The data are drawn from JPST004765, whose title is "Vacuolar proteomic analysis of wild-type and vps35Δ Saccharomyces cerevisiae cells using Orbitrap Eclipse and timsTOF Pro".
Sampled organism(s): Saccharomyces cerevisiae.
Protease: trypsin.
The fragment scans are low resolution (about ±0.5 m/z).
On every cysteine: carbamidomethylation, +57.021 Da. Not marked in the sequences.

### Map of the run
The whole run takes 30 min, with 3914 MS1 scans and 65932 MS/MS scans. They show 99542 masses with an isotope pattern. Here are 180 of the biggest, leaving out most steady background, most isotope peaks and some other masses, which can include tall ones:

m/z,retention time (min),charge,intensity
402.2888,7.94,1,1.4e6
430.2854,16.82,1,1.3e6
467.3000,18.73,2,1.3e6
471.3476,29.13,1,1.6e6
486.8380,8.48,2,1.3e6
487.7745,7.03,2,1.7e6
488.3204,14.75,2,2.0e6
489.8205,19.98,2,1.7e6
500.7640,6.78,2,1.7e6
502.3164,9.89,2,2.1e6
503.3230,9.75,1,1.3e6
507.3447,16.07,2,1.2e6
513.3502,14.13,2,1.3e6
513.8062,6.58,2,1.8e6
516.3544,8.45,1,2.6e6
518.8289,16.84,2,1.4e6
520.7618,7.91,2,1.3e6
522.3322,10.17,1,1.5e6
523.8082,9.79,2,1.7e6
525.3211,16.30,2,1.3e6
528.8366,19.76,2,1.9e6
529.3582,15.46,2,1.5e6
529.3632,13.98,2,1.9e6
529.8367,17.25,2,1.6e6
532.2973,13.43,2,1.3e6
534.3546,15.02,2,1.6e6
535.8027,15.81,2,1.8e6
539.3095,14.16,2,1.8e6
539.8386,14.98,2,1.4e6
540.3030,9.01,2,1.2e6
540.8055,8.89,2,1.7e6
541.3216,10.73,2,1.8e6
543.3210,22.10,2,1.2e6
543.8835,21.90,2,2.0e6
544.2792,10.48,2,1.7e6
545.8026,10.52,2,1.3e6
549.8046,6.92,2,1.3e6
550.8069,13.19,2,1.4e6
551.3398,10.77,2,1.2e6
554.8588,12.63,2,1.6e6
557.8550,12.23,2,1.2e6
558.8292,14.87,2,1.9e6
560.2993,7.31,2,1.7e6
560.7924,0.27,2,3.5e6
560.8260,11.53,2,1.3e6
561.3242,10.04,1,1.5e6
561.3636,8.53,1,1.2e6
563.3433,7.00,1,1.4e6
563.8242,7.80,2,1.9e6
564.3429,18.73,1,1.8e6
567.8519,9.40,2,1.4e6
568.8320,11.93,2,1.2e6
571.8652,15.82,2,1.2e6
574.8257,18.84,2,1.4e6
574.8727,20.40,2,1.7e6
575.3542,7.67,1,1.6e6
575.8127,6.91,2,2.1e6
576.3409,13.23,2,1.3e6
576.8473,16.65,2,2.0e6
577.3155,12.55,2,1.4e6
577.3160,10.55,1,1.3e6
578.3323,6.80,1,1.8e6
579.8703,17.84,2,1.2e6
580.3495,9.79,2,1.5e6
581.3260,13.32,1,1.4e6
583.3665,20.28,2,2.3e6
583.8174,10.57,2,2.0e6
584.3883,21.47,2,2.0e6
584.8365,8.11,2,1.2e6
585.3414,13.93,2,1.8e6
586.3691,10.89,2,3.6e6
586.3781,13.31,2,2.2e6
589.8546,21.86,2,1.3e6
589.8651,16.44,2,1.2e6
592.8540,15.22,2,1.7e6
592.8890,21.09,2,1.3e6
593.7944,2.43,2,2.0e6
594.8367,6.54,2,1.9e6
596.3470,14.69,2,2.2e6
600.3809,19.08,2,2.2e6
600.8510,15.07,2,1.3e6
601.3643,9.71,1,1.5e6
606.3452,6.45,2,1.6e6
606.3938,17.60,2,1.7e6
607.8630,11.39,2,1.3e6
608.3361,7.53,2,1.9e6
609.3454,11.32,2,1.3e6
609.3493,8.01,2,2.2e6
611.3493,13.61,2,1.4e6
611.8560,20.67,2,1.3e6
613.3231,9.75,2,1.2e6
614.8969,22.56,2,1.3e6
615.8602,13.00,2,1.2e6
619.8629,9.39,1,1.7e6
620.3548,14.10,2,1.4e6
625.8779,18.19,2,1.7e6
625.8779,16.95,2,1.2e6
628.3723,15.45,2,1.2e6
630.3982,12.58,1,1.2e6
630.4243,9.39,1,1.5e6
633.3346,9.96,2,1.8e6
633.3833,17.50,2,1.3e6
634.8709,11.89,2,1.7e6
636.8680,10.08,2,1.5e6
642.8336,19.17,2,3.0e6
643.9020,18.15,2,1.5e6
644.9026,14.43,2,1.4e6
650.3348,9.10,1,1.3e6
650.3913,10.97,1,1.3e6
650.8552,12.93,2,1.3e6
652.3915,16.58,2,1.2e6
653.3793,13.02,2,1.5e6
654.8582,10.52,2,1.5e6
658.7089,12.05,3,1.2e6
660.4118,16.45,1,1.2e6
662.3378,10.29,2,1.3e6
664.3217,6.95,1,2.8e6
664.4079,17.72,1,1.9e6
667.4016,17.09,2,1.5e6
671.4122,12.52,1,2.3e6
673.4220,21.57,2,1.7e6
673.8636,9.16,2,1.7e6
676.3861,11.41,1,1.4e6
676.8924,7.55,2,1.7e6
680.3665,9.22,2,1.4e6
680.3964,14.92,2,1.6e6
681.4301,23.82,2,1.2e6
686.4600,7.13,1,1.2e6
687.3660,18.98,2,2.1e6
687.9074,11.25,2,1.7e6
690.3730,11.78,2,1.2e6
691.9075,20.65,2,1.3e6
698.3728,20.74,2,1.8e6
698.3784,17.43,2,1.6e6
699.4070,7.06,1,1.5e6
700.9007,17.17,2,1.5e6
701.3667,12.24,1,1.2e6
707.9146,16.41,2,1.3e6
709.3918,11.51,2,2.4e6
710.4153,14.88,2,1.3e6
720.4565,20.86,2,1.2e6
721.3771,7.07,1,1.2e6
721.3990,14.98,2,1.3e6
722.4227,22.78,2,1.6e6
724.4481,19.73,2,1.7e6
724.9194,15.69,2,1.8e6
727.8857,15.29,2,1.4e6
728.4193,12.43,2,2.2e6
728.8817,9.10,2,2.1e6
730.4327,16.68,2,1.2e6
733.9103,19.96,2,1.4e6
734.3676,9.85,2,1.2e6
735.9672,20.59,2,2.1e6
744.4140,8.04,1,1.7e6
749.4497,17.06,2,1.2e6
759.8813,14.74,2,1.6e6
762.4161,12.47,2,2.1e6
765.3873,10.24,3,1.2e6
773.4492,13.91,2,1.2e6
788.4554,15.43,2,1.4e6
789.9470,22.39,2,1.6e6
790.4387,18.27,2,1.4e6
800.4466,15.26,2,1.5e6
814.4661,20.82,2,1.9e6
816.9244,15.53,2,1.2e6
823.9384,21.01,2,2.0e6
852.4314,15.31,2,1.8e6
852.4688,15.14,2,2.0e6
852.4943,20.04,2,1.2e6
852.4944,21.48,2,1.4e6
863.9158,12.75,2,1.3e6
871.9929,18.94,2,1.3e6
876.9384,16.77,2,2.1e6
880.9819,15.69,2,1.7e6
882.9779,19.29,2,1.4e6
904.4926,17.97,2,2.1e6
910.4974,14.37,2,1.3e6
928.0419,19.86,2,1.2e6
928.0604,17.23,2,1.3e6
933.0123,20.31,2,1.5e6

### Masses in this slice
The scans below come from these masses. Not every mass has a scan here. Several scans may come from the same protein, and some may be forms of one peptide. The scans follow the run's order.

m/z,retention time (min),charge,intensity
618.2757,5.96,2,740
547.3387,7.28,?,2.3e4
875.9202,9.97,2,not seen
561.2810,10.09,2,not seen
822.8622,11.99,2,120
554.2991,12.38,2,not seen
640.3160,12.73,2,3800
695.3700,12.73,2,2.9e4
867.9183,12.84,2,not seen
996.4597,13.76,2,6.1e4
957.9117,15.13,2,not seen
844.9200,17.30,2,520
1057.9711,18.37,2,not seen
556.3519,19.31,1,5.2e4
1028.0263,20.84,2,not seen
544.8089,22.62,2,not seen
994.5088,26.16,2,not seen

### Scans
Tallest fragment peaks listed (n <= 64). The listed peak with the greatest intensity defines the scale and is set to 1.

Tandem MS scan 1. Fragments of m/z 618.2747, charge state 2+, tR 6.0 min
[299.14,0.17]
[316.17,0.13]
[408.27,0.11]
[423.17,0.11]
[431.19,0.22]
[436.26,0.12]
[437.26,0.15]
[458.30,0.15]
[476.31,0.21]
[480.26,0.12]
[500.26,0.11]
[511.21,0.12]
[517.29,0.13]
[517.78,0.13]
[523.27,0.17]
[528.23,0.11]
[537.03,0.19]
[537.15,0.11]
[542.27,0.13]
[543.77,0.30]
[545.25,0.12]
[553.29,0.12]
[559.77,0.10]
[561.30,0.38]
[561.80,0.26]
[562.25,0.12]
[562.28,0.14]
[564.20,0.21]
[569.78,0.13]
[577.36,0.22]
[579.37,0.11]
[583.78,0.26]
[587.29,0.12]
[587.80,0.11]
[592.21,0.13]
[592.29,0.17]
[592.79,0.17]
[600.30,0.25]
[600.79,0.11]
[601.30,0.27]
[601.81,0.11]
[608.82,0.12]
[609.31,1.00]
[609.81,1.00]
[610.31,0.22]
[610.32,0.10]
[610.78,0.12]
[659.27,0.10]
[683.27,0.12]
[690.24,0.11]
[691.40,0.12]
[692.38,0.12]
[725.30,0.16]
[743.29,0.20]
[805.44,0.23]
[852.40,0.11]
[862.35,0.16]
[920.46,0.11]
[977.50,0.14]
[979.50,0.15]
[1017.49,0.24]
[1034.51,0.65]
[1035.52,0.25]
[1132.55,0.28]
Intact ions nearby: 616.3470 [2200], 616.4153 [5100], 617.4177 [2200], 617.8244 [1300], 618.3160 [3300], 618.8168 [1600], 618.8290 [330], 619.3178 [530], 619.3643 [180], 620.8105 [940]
Ranking: {"NSGGN(+0.98)NNTTDLK": "probable, 95%"}
Protein: Glucose-signaling factor 2 (GSF2, Q04697)
Fragment assignments: b4-17 299.14 | b4 316.17 | b5 431.19 | y4-18 458.30 | y4 476.31 | y10(2+) 517.78 | b6-17 528.23 | b6 545.25 | y11(2+) 561.30 | y5 577.36 | precursor-18(2+) 609.31 | b7 659.27 | y6 691.40 | b8-17 743.29 | y7 805.44 | y8 920.46 | y9 977.50 | y10-17 1017.49 | y10 1034.51 | y10 isotope 1035.52

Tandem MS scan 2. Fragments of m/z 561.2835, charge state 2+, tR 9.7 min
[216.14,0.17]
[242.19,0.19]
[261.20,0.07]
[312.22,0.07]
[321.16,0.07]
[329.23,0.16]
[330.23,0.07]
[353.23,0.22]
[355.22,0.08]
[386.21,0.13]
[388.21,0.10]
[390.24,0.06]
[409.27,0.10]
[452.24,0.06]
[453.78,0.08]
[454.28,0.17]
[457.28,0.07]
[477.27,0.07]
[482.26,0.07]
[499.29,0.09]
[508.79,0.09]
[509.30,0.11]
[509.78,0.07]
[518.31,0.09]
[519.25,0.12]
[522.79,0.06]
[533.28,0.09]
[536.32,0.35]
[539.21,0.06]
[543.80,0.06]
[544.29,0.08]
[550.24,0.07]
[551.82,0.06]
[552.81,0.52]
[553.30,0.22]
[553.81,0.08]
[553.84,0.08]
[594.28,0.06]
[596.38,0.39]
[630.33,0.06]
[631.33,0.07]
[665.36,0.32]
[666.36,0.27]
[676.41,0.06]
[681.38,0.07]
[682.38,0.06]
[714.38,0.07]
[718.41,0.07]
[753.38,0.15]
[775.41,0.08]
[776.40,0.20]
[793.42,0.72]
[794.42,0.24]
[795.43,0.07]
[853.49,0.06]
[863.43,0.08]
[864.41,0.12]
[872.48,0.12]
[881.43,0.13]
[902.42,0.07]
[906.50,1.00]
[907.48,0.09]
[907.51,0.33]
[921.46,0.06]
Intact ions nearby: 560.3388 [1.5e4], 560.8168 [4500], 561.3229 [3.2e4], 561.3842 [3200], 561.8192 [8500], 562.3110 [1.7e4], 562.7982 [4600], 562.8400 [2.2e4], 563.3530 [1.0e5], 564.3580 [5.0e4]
Ranking: {"SQLQEQFNK": "secure, 99%"}
Protein: Fatty acid synthase subunit beta (FAS1, P07149)
Fragment assignments: b2 216.14 | y2 261.20 | b3-17 312.22 | b3 329.23 | y3-18 390.24 | y7(2+) 453.78 | b4 457.28 | y4-17 519.25 | y4 536.32 | y5 665.36 | b6 714.38 | y6-18 775.41 | y6-17 776.40 | y6 793.42 | y6 isotope 794.42 | y7 906.50 | y7 isotope 907.48

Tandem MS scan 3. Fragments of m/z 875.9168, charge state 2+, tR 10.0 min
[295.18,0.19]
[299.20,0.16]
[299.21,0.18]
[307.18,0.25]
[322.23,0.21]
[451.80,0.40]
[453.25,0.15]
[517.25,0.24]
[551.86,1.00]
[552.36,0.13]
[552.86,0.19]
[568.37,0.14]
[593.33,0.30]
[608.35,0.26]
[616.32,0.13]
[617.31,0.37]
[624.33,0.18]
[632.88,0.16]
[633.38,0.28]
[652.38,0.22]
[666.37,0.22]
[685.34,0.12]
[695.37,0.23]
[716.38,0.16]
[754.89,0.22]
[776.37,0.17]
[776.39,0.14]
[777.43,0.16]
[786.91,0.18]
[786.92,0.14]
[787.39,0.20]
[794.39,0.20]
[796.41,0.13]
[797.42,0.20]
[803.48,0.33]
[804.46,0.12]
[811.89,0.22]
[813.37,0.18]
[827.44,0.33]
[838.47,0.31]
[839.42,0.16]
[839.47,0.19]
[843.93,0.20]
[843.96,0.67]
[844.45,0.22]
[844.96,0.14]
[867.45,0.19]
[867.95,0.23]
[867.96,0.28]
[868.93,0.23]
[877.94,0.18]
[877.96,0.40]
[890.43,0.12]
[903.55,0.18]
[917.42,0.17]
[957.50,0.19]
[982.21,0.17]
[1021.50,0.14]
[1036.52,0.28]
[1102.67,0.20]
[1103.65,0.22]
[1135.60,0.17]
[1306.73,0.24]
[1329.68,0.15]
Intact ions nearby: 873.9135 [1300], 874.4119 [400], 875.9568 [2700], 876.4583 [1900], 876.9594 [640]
Ranking: {"PSQGM(+15.99)VVEISNGNTSSK": "secure, 99%"}
Protein: Fatty acid synthase subunit beta (FAS1, P07149)
Fragment assignments: b3-18 295.18 | b5 517.25 | y11(2+) 568.37 | y6 593.33 | b6 616.32 | y8-18 776.37 | y8 794.39 | y16(2+) or b8-17 827.44 | b8 844.45 | y9-17 890.43 | b9 957.50 | y10 1036.52 | y11 1135.60 | b13 1329.68

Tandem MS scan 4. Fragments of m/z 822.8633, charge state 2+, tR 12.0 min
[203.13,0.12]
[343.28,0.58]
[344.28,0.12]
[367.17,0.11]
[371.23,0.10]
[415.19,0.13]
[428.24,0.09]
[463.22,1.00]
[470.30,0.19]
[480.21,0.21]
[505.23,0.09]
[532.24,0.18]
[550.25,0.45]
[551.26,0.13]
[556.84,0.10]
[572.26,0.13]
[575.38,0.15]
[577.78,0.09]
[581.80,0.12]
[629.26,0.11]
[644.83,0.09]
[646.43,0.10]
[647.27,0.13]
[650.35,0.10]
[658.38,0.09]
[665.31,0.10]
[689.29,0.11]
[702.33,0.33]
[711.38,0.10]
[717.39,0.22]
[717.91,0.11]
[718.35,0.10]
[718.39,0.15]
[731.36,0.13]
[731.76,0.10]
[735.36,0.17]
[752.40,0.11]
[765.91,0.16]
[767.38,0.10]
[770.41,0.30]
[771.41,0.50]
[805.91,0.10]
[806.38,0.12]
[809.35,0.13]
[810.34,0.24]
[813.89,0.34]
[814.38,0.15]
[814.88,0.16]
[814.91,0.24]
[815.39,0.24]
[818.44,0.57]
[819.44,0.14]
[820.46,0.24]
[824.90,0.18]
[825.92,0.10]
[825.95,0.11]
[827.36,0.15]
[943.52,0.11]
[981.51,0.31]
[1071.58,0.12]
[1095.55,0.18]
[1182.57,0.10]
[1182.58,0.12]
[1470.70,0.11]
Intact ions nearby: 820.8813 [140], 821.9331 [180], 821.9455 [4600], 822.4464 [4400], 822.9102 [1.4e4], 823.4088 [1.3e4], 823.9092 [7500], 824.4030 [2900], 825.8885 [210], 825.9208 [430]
Ranking: {"PSYDSNYTMNEPVK": "probable, 90%"}
Protein: Serine/threonine protein kinase KIN1 (KIN1, P13185)
Fragment assignments: y3 343.28 | b4 463.22 | b5-18 532.24 | b5 550.25 | b5 isotope 551.26 | b6-17 647.27 | y6 717.39 | b7-18 809.35 | b7-17 810.34 | precursor-18(2+) 813.89 | y7 818.44 | y7 isotope 819.44 | b7 827.36 | y8 981.51 | y9 1095.55 | y10 1182.58 | a13 1470.70

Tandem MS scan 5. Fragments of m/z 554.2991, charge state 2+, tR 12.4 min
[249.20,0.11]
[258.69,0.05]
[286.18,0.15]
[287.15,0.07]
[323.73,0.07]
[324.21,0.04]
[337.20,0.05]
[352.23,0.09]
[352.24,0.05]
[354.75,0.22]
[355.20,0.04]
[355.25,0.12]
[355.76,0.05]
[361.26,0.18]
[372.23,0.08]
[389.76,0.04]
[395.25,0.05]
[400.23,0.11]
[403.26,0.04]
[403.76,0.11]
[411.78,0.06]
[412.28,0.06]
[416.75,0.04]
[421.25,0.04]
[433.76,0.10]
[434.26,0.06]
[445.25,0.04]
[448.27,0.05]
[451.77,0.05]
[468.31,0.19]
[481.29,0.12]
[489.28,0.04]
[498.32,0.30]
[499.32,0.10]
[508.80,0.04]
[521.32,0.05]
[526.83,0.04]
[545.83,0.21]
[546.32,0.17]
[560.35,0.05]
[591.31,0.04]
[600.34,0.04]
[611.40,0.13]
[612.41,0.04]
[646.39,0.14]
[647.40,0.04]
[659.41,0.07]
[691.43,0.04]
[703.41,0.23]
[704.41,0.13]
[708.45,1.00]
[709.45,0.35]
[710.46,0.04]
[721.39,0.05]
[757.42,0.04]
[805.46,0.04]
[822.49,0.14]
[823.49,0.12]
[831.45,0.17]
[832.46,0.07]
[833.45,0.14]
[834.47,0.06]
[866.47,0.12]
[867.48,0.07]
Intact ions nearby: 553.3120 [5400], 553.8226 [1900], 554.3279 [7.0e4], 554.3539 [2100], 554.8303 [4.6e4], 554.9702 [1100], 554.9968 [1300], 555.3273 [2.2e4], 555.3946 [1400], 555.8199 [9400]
Ranking: {"GDLNPIHVSR": "secure, 99%"}
Protein: Fatty acid synthase subunit beta (FAS1, P07149)
Fragment assignments: b3 286.18 | y6(2+) 354.75 | y3 361.26 | a4 372.23 | b4 400.23 | y7(2+) 411.78 | y8(2+) 468.31 | y4-17 481.29 | y4 498.32 | y4 isotope 499.32 | y5 611.40 | y5 isotope 612.41 | y6-17 691.43 | y6 708.45 | y6 isotope 709.45 | y7-17 805.46 | y7 822.49

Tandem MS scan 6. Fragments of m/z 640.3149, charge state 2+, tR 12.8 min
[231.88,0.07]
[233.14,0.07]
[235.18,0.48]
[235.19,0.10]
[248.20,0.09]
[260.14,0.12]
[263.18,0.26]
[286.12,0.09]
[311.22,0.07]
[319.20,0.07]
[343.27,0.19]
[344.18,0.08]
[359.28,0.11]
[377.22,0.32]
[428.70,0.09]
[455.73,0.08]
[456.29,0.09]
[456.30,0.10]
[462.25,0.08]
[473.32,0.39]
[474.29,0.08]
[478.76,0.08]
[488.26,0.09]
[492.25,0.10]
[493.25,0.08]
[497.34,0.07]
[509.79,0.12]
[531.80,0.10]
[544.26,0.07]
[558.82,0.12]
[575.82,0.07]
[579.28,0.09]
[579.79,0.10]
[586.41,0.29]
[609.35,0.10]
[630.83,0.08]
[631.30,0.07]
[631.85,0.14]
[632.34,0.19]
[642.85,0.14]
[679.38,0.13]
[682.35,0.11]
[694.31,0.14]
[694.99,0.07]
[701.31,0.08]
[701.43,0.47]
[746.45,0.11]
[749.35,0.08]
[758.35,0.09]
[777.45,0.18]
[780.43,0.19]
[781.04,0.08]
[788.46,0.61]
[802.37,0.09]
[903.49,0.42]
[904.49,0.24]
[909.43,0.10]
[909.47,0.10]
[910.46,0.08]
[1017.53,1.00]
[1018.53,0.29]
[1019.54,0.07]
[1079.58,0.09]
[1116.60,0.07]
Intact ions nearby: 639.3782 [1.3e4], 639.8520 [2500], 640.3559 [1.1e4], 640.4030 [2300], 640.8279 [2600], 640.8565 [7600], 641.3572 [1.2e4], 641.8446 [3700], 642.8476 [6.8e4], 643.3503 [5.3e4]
Ranking: {"YVNDSDINALR": "secure, 99%"}
Protein: Guanine nucleotide-binding protein subunit beta (STE4, P18851)
Fragment assignments: a2 235.18 | b2 263.18 | y3 359.28 | b3 377.22 | y4-17 456.30 | y4 473.32 | b4 492.25 | y10(2+) 558.82 | b5 579.28 | y5 586.41 | precursor-18(2+) 631.30 | b6 694.31 | y6 701.43 | y7 788.46 | y8 903.49 | y8 isotope 904.49 | y9 1017.53 | y9 isotope 1018.53 | y10 1116.60

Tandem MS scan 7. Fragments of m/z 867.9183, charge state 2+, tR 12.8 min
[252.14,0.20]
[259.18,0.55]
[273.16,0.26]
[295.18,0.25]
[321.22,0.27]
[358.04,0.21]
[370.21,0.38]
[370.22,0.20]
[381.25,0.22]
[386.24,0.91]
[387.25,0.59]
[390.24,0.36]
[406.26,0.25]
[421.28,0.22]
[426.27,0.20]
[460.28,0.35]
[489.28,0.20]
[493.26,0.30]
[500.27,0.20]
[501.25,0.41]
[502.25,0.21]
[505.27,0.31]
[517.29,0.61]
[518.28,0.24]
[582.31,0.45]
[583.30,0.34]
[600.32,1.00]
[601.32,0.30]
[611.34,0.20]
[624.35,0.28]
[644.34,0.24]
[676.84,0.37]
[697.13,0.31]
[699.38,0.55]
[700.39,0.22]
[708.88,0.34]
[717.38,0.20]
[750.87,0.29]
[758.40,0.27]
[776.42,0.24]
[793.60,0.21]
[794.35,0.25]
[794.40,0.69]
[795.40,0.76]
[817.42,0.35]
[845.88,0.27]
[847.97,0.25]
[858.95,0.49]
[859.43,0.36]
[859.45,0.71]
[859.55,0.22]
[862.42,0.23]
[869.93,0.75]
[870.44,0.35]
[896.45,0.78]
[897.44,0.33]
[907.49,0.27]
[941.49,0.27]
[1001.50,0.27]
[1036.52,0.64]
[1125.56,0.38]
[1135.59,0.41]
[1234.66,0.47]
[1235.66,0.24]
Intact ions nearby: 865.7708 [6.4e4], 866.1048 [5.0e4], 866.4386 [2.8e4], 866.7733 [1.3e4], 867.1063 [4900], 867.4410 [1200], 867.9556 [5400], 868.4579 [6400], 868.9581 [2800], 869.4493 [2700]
Compared with scan 3, this peptide measures about 16.00 Da lighter. The peaks in common include scan 3's y8, y10 and y11. Shifted by that mass: that scan's b5 to 501.25, b6 to 600.32, b9 to 941.49.
Ranking: {"PSQGMVVEISNGNTSSK": "probable, 90%"}
Protein: Fatty acid synthase subunit beta (FAS1, P07149)
Fragment assignments: b3-18 295.18 | y3 321.22 | b4 370.21 | b5 501.25 | b6-18 582.31 | b6 600.32 | b6 isotope 601.32 | b7 699.38 | b7 isotope 700.39 | y8 794.40 | precursor-18(2+) 858.95 | y9 907.49 | b9 941.49 | y10 1036.52 | y11 1135.59 | y12 1234.66 | y12 isotope 1235.66

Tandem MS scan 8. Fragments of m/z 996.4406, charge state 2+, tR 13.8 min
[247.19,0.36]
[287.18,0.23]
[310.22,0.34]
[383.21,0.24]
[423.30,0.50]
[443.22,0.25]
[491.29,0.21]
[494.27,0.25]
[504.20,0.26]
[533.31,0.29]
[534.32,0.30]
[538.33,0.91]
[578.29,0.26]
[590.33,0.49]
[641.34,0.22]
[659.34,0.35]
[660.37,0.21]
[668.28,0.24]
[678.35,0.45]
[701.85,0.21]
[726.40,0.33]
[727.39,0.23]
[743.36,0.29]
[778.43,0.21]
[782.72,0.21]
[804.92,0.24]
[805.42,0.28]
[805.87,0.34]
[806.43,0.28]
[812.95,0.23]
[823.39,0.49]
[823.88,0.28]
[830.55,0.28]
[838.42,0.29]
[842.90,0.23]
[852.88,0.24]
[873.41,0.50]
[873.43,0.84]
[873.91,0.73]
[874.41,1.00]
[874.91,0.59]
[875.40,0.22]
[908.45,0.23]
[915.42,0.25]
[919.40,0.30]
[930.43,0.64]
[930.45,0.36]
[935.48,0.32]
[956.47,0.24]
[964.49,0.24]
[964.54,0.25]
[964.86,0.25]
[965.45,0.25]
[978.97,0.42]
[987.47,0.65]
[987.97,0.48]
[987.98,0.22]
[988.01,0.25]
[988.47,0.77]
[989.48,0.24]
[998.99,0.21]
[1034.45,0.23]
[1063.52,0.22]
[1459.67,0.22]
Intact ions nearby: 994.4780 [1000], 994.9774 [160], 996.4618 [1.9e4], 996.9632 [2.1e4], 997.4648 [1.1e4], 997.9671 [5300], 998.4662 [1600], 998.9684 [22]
Ranking: {"VFTGQGSQEQGM(+15.99)GMDLYK": "probable, 85%", "VFTGQGSQEQGMGM(+15.99)DLYK": "outside chance, 15%"}
Too few site-determining ions to place the modification firmly.
Protein: Fatty acid synthase subunit beta (FAS1, P07149)
Fragment assignments under the best match: b2 247.19 | y2 310.22 | y3 423.30 | b5 533.31 | y4 538.33 | b6 590.33 | b7-18 659.34 | y12(2+) 701.85 | y6 726.40 | b8 805.42 | y7 873.43 | y8 930.43 | precursor-18(2+) 987.47 | y13 1459.67

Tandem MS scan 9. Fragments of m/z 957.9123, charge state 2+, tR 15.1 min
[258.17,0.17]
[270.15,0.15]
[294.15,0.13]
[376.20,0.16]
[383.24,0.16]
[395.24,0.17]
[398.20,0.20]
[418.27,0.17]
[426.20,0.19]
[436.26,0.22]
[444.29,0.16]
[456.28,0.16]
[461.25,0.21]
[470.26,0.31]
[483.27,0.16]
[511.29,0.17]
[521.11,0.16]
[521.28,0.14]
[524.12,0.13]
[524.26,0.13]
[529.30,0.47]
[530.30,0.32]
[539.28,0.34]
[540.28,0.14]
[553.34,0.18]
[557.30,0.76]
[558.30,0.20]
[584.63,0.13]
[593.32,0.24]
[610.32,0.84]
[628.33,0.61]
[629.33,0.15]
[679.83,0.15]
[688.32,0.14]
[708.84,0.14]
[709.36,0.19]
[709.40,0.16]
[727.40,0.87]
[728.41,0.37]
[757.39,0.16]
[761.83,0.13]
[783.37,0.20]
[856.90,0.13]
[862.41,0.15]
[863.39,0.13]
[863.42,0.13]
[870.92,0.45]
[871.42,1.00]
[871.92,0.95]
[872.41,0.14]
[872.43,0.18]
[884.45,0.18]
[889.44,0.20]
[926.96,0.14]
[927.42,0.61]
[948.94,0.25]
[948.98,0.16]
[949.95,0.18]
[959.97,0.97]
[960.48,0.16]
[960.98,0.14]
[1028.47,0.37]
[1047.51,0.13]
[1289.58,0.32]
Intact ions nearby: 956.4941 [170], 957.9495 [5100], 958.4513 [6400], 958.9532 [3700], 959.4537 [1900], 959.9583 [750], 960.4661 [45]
Ranking: {"SSPDGLAVCTGSWDSTM(+15.99)K": "secure, 99%"}
Protein: Guanine nucleotide-binding protein subunit beta (STE4, P18851)
Fragment assignments: y2 294.15 | y3 395.24 | b5-18 426.20 | b5 444.29 | a6 529.30 | b6-18 539.28 | b6-18 isotope 540.28 | b6 557.30 | b6 isotope 558.30 | b7-18 610.32 | b7 628.33 | b7 isotope 629.33 | y12(2+) 679.83 | b8-18 709.36 | b8 727.40 | b8 isotope 728.41 | y6 783.37 | y16(2+) 870.92 | y8 927.42 | precursor-18(2+) 948.94 | a10 960.48 | y9 1028.47

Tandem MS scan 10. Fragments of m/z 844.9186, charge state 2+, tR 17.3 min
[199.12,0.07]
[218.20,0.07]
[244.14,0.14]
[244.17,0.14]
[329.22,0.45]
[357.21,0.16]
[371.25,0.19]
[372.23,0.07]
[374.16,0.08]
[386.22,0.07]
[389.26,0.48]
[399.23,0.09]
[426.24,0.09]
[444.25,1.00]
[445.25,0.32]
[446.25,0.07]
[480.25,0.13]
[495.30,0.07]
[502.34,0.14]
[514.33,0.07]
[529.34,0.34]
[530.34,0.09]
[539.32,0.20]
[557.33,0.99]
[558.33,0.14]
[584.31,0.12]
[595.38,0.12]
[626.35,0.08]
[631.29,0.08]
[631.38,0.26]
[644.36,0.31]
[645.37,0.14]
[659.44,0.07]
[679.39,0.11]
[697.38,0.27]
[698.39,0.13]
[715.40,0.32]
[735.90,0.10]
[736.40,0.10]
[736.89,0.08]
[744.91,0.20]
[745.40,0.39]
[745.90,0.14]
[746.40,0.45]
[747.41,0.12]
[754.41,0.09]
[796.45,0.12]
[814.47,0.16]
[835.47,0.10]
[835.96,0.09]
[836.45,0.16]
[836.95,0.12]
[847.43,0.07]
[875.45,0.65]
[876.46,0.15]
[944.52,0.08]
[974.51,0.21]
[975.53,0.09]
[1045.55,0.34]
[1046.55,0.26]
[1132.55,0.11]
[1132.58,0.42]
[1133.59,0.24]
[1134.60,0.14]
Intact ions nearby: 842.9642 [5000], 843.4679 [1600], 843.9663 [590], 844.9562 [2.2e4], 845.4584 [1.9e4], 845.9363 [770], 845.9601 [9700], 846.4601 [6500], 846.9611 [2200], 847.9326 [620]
Ranking: {"SLQDISAVEDEIQNK": "secure, 99%"}
Protein: Guanine nucleotide-binding protein subunit beta (STE4, P18851)
Fragment assignments: y2-17 244.17 | b3 329.22 | y3-18 371.25 | y3 389.26 | b4-18 426.24 | b4 444.25 | b4 isotope 445.25 | y4 502.34 | y9-18(2+) 514.33 | a5 529.34 | b5-18 539.32 | b5 557.33 | b5 isotope 558.33 | b6-18 626.35 | y5 631.38 | b6 644.36 | b6 isotope 645.37 | b7-18 697.38 | b7 715.40 | y13(2+) 744.91 | y6 746.40 | y6 isotope 747.41 | b8-18 796.45 | b8 814.47 | precursor-18(2+) 835.96 | y7 875.45 | y7 isotope 876.46 | y8 974.51 | y8 isotope 975.53 | y9 1045.55 | y9 isotope 1046.55 | y10 1132.58 | y10 isotope 1133.59

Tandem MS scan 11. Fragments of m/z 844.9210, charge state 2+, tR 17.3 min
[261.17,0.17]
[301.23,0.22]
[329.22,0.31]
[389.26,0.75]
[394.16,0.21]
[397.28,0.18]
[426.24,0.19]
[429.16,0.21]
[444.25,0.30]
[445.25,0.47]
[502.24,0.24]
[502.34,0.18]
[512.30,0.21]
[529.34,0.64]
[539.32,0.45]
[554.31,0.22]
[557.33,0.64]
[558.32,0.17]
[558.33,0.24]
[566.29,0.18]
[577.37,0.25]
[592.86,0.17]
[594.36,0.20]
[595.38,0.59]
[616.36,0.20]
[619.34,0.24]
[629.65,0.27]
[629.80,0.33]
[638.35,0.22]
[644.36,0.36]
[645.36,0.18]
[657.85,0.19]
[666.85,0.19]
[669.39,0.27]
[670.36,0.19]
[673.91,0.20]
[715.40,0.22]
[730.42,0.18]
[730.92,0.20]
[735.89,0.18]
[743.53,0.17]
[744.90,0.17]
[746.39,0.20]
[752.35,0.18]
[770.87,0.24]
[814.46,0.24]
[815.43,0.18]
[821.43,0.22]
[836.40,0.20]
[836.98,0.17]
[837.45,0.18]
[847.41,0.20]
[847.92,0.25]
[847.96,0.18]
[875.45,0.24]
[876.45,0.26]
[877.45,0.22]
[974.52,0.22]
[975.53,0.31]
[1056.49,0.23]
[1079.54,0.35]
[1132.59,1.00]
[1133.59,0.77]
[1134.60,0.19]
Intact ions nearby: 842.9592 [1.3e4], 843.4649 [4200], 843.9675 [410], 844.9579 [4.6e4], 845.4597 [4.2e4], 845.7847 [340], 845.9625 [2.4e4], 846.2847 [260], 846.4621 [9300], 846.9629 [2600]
The same precursor as scan 10 and at about the same time. Recurring here: scan 10's b8, y3, y4, y6, y7, y8, y10 and y13(2+).
Ranking: {"SLQDISAVEDEIQNK": "secure, 99%"}
Protein: Guanine nucleotide-binding protein subunit beta (STE4, P18851)
Fragment assignments: y2 261.17 | a3 301.23 | b3 329.22 | y3 389.26 | b4-18 426.24 | b4 444.25 | y4 502.24 | a5 529.34 | b5-18 539.32 | b5 557.33 | b5 isotope 558.32 | a6 616.36 | b6 644.36 | b6 isotope 645.36 | b7 715.40 | y13(2+) 744.90 | y6 746.39 | b8 814.46 | y7 875.45 | y8 974.52 | y10 1132.59 | y10 isotope 1133.59

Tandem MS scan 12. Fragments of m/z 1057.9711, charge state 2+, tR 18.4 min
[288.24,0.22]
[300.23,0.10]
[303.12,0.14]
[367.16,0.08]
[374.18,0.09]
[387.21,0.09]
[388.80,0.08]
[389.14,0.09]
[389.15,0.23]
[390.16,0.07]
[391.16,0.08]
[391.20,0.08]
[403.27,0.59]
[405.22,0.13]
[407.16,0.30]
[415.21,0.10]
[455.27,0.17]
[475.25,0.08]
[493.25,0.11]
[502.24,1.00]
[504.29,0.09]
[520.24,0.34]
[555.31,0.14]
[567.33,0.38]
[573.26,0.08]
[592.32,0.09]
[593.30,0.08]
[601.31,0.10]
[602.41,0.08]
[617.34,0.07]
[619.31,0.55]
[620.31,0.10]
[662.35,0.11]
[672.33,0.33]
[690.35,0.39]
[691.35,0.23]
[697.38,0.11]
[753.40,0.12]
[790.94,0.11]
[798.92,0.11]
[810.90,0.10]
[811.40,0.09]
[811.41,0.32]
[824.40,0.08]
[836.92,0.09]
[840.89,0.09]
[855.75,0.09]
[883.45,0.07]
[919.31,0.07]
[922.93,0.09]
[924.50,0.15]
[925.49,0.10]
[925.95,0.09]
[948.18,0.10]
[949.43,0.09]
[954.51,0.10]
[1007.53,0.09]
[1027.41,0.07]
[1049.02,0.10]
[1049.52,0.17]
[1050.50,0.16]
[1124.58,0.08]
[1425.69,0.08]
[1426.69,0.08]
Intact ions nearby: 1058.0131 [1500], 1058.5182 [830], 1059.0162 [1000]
Ranking: {"DGM(+15.99)SIVAGSDNGAINMYDLR": "secure, 99%"}
Protein: Guanine nucleotide-binding protein subunit beta (STE4, P18851)
Fragment assignments: y2 288.24 | b4-18 389.15 | y3 403.27 | b4 407.16 | b5-18 502.24 | b5 520.24 | b6-18 601.31 | b6 619.31 | b6 isotope 620.31 | a7 662.35 | b7-18 672.33 | b7 690.35 | y5 697.38 | y6 811.41 | y7 924.50 | y7 isotope 925.49 | precursor-18(2+) 1049.02 | y13 1425.69 | y13 isotope 1426.69

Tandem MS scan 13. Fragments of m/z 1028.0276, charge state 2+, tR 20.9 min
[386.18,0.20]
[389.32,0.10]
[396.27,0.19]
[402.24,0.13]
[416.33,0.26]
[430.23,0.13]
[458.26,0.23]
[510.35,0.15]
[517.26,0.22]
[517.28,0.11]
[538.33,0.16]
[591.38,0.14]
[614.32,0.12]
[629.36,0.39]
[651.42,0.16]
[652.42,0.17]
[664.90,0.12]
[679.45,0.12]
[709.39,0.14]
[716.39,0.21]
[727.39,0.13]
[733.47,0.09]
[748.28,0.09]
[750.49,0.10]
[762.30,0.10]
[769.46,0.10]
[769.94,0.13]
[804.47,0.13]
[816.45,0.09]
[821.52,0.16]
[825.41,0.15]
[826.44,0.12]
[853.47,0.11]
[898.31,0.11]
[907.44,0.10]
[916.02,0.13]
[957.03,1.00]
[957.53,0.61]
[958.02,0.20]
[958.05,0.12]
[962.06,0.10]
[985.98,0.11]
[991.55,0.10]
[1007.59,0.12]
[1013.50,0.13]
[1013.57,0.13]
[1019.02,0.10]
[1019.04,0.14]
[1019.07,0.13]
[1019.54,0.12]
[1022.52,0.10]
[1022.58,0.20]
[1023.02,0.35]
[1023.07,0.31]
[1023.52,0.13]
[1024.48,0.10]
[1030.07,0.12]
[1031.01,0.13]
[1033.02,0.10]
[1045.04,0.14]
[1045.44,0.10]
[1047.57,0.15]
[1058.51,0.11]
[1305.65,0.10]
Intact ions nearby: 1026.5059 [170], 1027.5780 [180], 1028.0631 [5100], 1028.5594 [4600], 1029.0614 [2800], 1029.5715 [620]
Ranking: {"AAPGIQLVAGEGFQSPLEDR": "probable, 90%"}
Protein: Glucose-signaling factor 2 (GSF2, Q04697)
Fragment assignments: y3-17 402.24 | a6 510.35 | b6 538.33 | y5 629.36 | b7 651.42 | y6 716.39 | b8-17 733.47 | b8 750.49 | b9-17 804.47 | b9 821.52 | y18(2+) 957.03 | y8 991.55 | b11 1007.59 | precursor-18(2+) 1019.04 | b12-17 1047.57 | y12 1305.65

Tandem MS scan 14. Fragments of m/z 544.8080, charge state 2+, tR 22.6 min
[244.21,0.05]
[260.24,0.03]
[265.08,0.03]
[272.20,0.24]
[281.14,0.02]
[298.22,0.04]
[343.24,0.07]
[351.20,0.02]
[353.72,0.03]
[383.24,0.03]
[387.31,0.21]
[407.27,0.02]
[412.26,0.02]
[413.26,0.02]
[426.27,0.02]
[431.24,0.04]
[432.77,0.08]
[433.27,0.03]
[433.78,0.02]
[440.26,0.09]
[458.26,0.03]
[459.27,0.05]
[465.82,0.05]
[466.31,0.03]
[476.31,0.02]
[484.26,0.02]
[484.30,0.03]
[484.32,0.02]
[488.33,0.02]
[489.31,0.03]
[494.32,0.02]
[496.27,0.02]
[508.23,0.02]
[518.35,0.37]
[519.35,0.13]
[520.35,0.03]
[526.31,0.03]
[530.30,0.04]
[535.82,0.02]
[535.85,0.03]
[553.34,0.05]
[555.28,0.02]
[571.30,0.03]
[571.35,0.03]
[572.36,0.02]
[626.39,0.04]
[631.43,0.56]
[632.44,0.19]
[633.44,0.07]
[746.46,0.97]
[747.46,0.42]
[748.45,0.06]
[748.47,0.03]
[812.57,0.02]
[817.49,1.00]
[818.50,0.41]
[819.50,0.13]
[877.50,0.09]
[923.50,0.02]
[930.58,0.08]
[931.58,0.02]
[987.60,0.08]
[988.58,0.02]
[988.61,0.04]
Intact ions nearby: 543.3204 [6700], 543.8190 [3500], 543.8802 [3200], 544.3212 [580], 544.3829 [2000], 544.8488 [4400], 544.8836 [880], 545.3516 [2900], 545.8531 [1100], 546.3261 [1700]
Ranking: {"TGLADLMVLR": "secure, 99%"}
Protein: Glucose-signaling factor 2 (GSF2, Q04697)
Fragment assignments: a3 244.21 | b3 272.20 | b4 343.24 | y3 387.31 | b5-18 440.26 | b5 458.26 | y4 518.35 | y4 isotope 519.35 | b6-18 553.34 | b6 571.35 | y5 631.43 | y5 isotope 632.44 | y6 746.46 | y6 isotope 747.46 | y7 817.49 | y7 isotope 818.50 | y8 930.58 | y8 isotope 931.58 | y9 987.60 | y9 isotope 988.58

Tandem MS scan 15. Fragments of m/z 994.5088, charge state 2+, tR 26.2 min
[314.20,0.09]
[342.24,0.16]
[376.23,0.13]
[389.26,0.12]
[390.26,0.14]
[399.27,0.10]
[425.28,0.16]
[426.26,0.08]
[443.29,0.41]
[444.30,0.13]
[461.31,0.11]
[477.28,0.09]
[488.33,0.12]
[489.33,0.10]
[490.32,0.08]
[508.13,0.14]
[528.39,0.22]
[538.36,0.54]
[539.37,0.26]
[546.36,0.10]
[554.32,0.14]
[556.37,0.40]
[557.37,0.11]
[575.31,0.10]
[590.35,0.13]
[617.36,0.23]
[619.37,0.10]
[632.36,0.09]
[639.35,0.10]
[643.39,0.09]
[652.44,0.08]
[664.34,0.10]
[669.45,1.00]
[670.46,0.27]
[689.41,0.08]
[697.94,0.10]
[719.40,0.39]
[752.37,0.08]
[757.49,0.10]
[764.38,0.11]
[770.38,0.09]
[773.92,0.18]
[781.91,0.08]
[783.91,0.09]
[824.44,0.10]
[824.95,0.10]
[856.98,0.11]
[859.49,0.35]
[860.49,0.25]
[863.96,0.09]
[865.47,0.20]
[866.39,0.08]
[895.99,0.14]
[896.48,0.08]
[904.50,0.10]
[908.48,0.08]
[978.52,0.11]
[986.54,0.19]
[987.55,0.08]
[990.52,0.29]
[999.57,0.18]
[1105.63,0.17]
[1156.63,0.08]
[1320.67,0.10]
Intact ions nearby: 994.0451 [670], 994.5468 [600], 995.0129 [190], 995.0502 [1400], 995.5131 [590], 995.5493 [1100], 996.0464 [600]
Ranking: {"FILSEEYFVELENNLK isolated at M+1": "favoured, 80%"}
Protein: Glucose-signaling factor 2 (GSF2, Q04697), if the peptide is right
Fragment assignments: b4-18 443.29 | b4-18 isotope 444.30 | b4 461.31 | y4 488.33 | b5 590.35 | y5 617.36 | b6 719.40 | y7 859.49 | y14(2+) 863.96 | y9 1105.63

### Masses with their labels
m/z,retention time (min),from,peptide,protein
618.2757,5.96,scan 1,NSGGN(+0.98)NNTTDLK,GSF2
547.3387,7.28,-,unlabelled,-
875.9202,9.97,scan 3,PSQGM(+15.99)VVEISNGNTSSK,FAS1
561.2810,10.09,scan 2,SQLQEQFNK,FAS1
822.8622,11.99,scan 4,PSYDSNYTMNEPVK,KIN1
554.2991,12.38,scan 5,GDLNPIHVSR,FAS1
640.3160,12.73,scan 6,YVNDSDINALR,STE4
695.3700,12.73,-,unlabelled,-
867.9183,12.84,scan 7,PSQGMVVEISNGNTSSK,FAS1
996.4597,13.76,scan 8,VFTGQGSQEQGM(+15.99)GMDLYK (site uncertain),FAS1
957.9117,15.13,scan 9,SSPDGLAVCTGSWDSTM(+15.99)K,STE4
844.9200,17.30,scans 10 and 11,SLQDISAVEDEIQNK,STE4
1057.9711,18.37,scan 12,DGM(+15.99)SIVAGSDNGAINMYDLR,STE4
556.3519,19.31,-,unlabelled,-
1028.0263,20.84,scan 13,AAPGIQLVAGEGFQSPLEDR,GSF2
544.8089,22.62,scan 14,TGLADLMVLR,GSF2
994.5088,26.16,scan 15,FILSEEYFVELENNLK isolated at M+1 (uncertain),"GSF2, if the peptide is right"

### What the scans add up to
- Scans 1, 13 and 14: 3 peptides of Glucose-signaling factor 2 (GSF2, Q04697). These scans cover residues 37-46, 229-240 and 287-306 of its 403 residues. Scan 15 may belong here too.
- Scans 2, 3, 5, 7 and 8: 4 peptides of Fatty acid synthase subunit beta (FAS1, P07149). These scans cover residues 31-39, 1176-1192, 1558-1567 and 1665-1682 of its 2051 residues.
- Scans 6, 9, 10, 11 and 12: 4 peptides of Guanine nucleotide-binding protein subunit beta (STE4, P18851). These scans cover residues 24-38, 267-277, 281-300 and 399-416 of its 423 residues.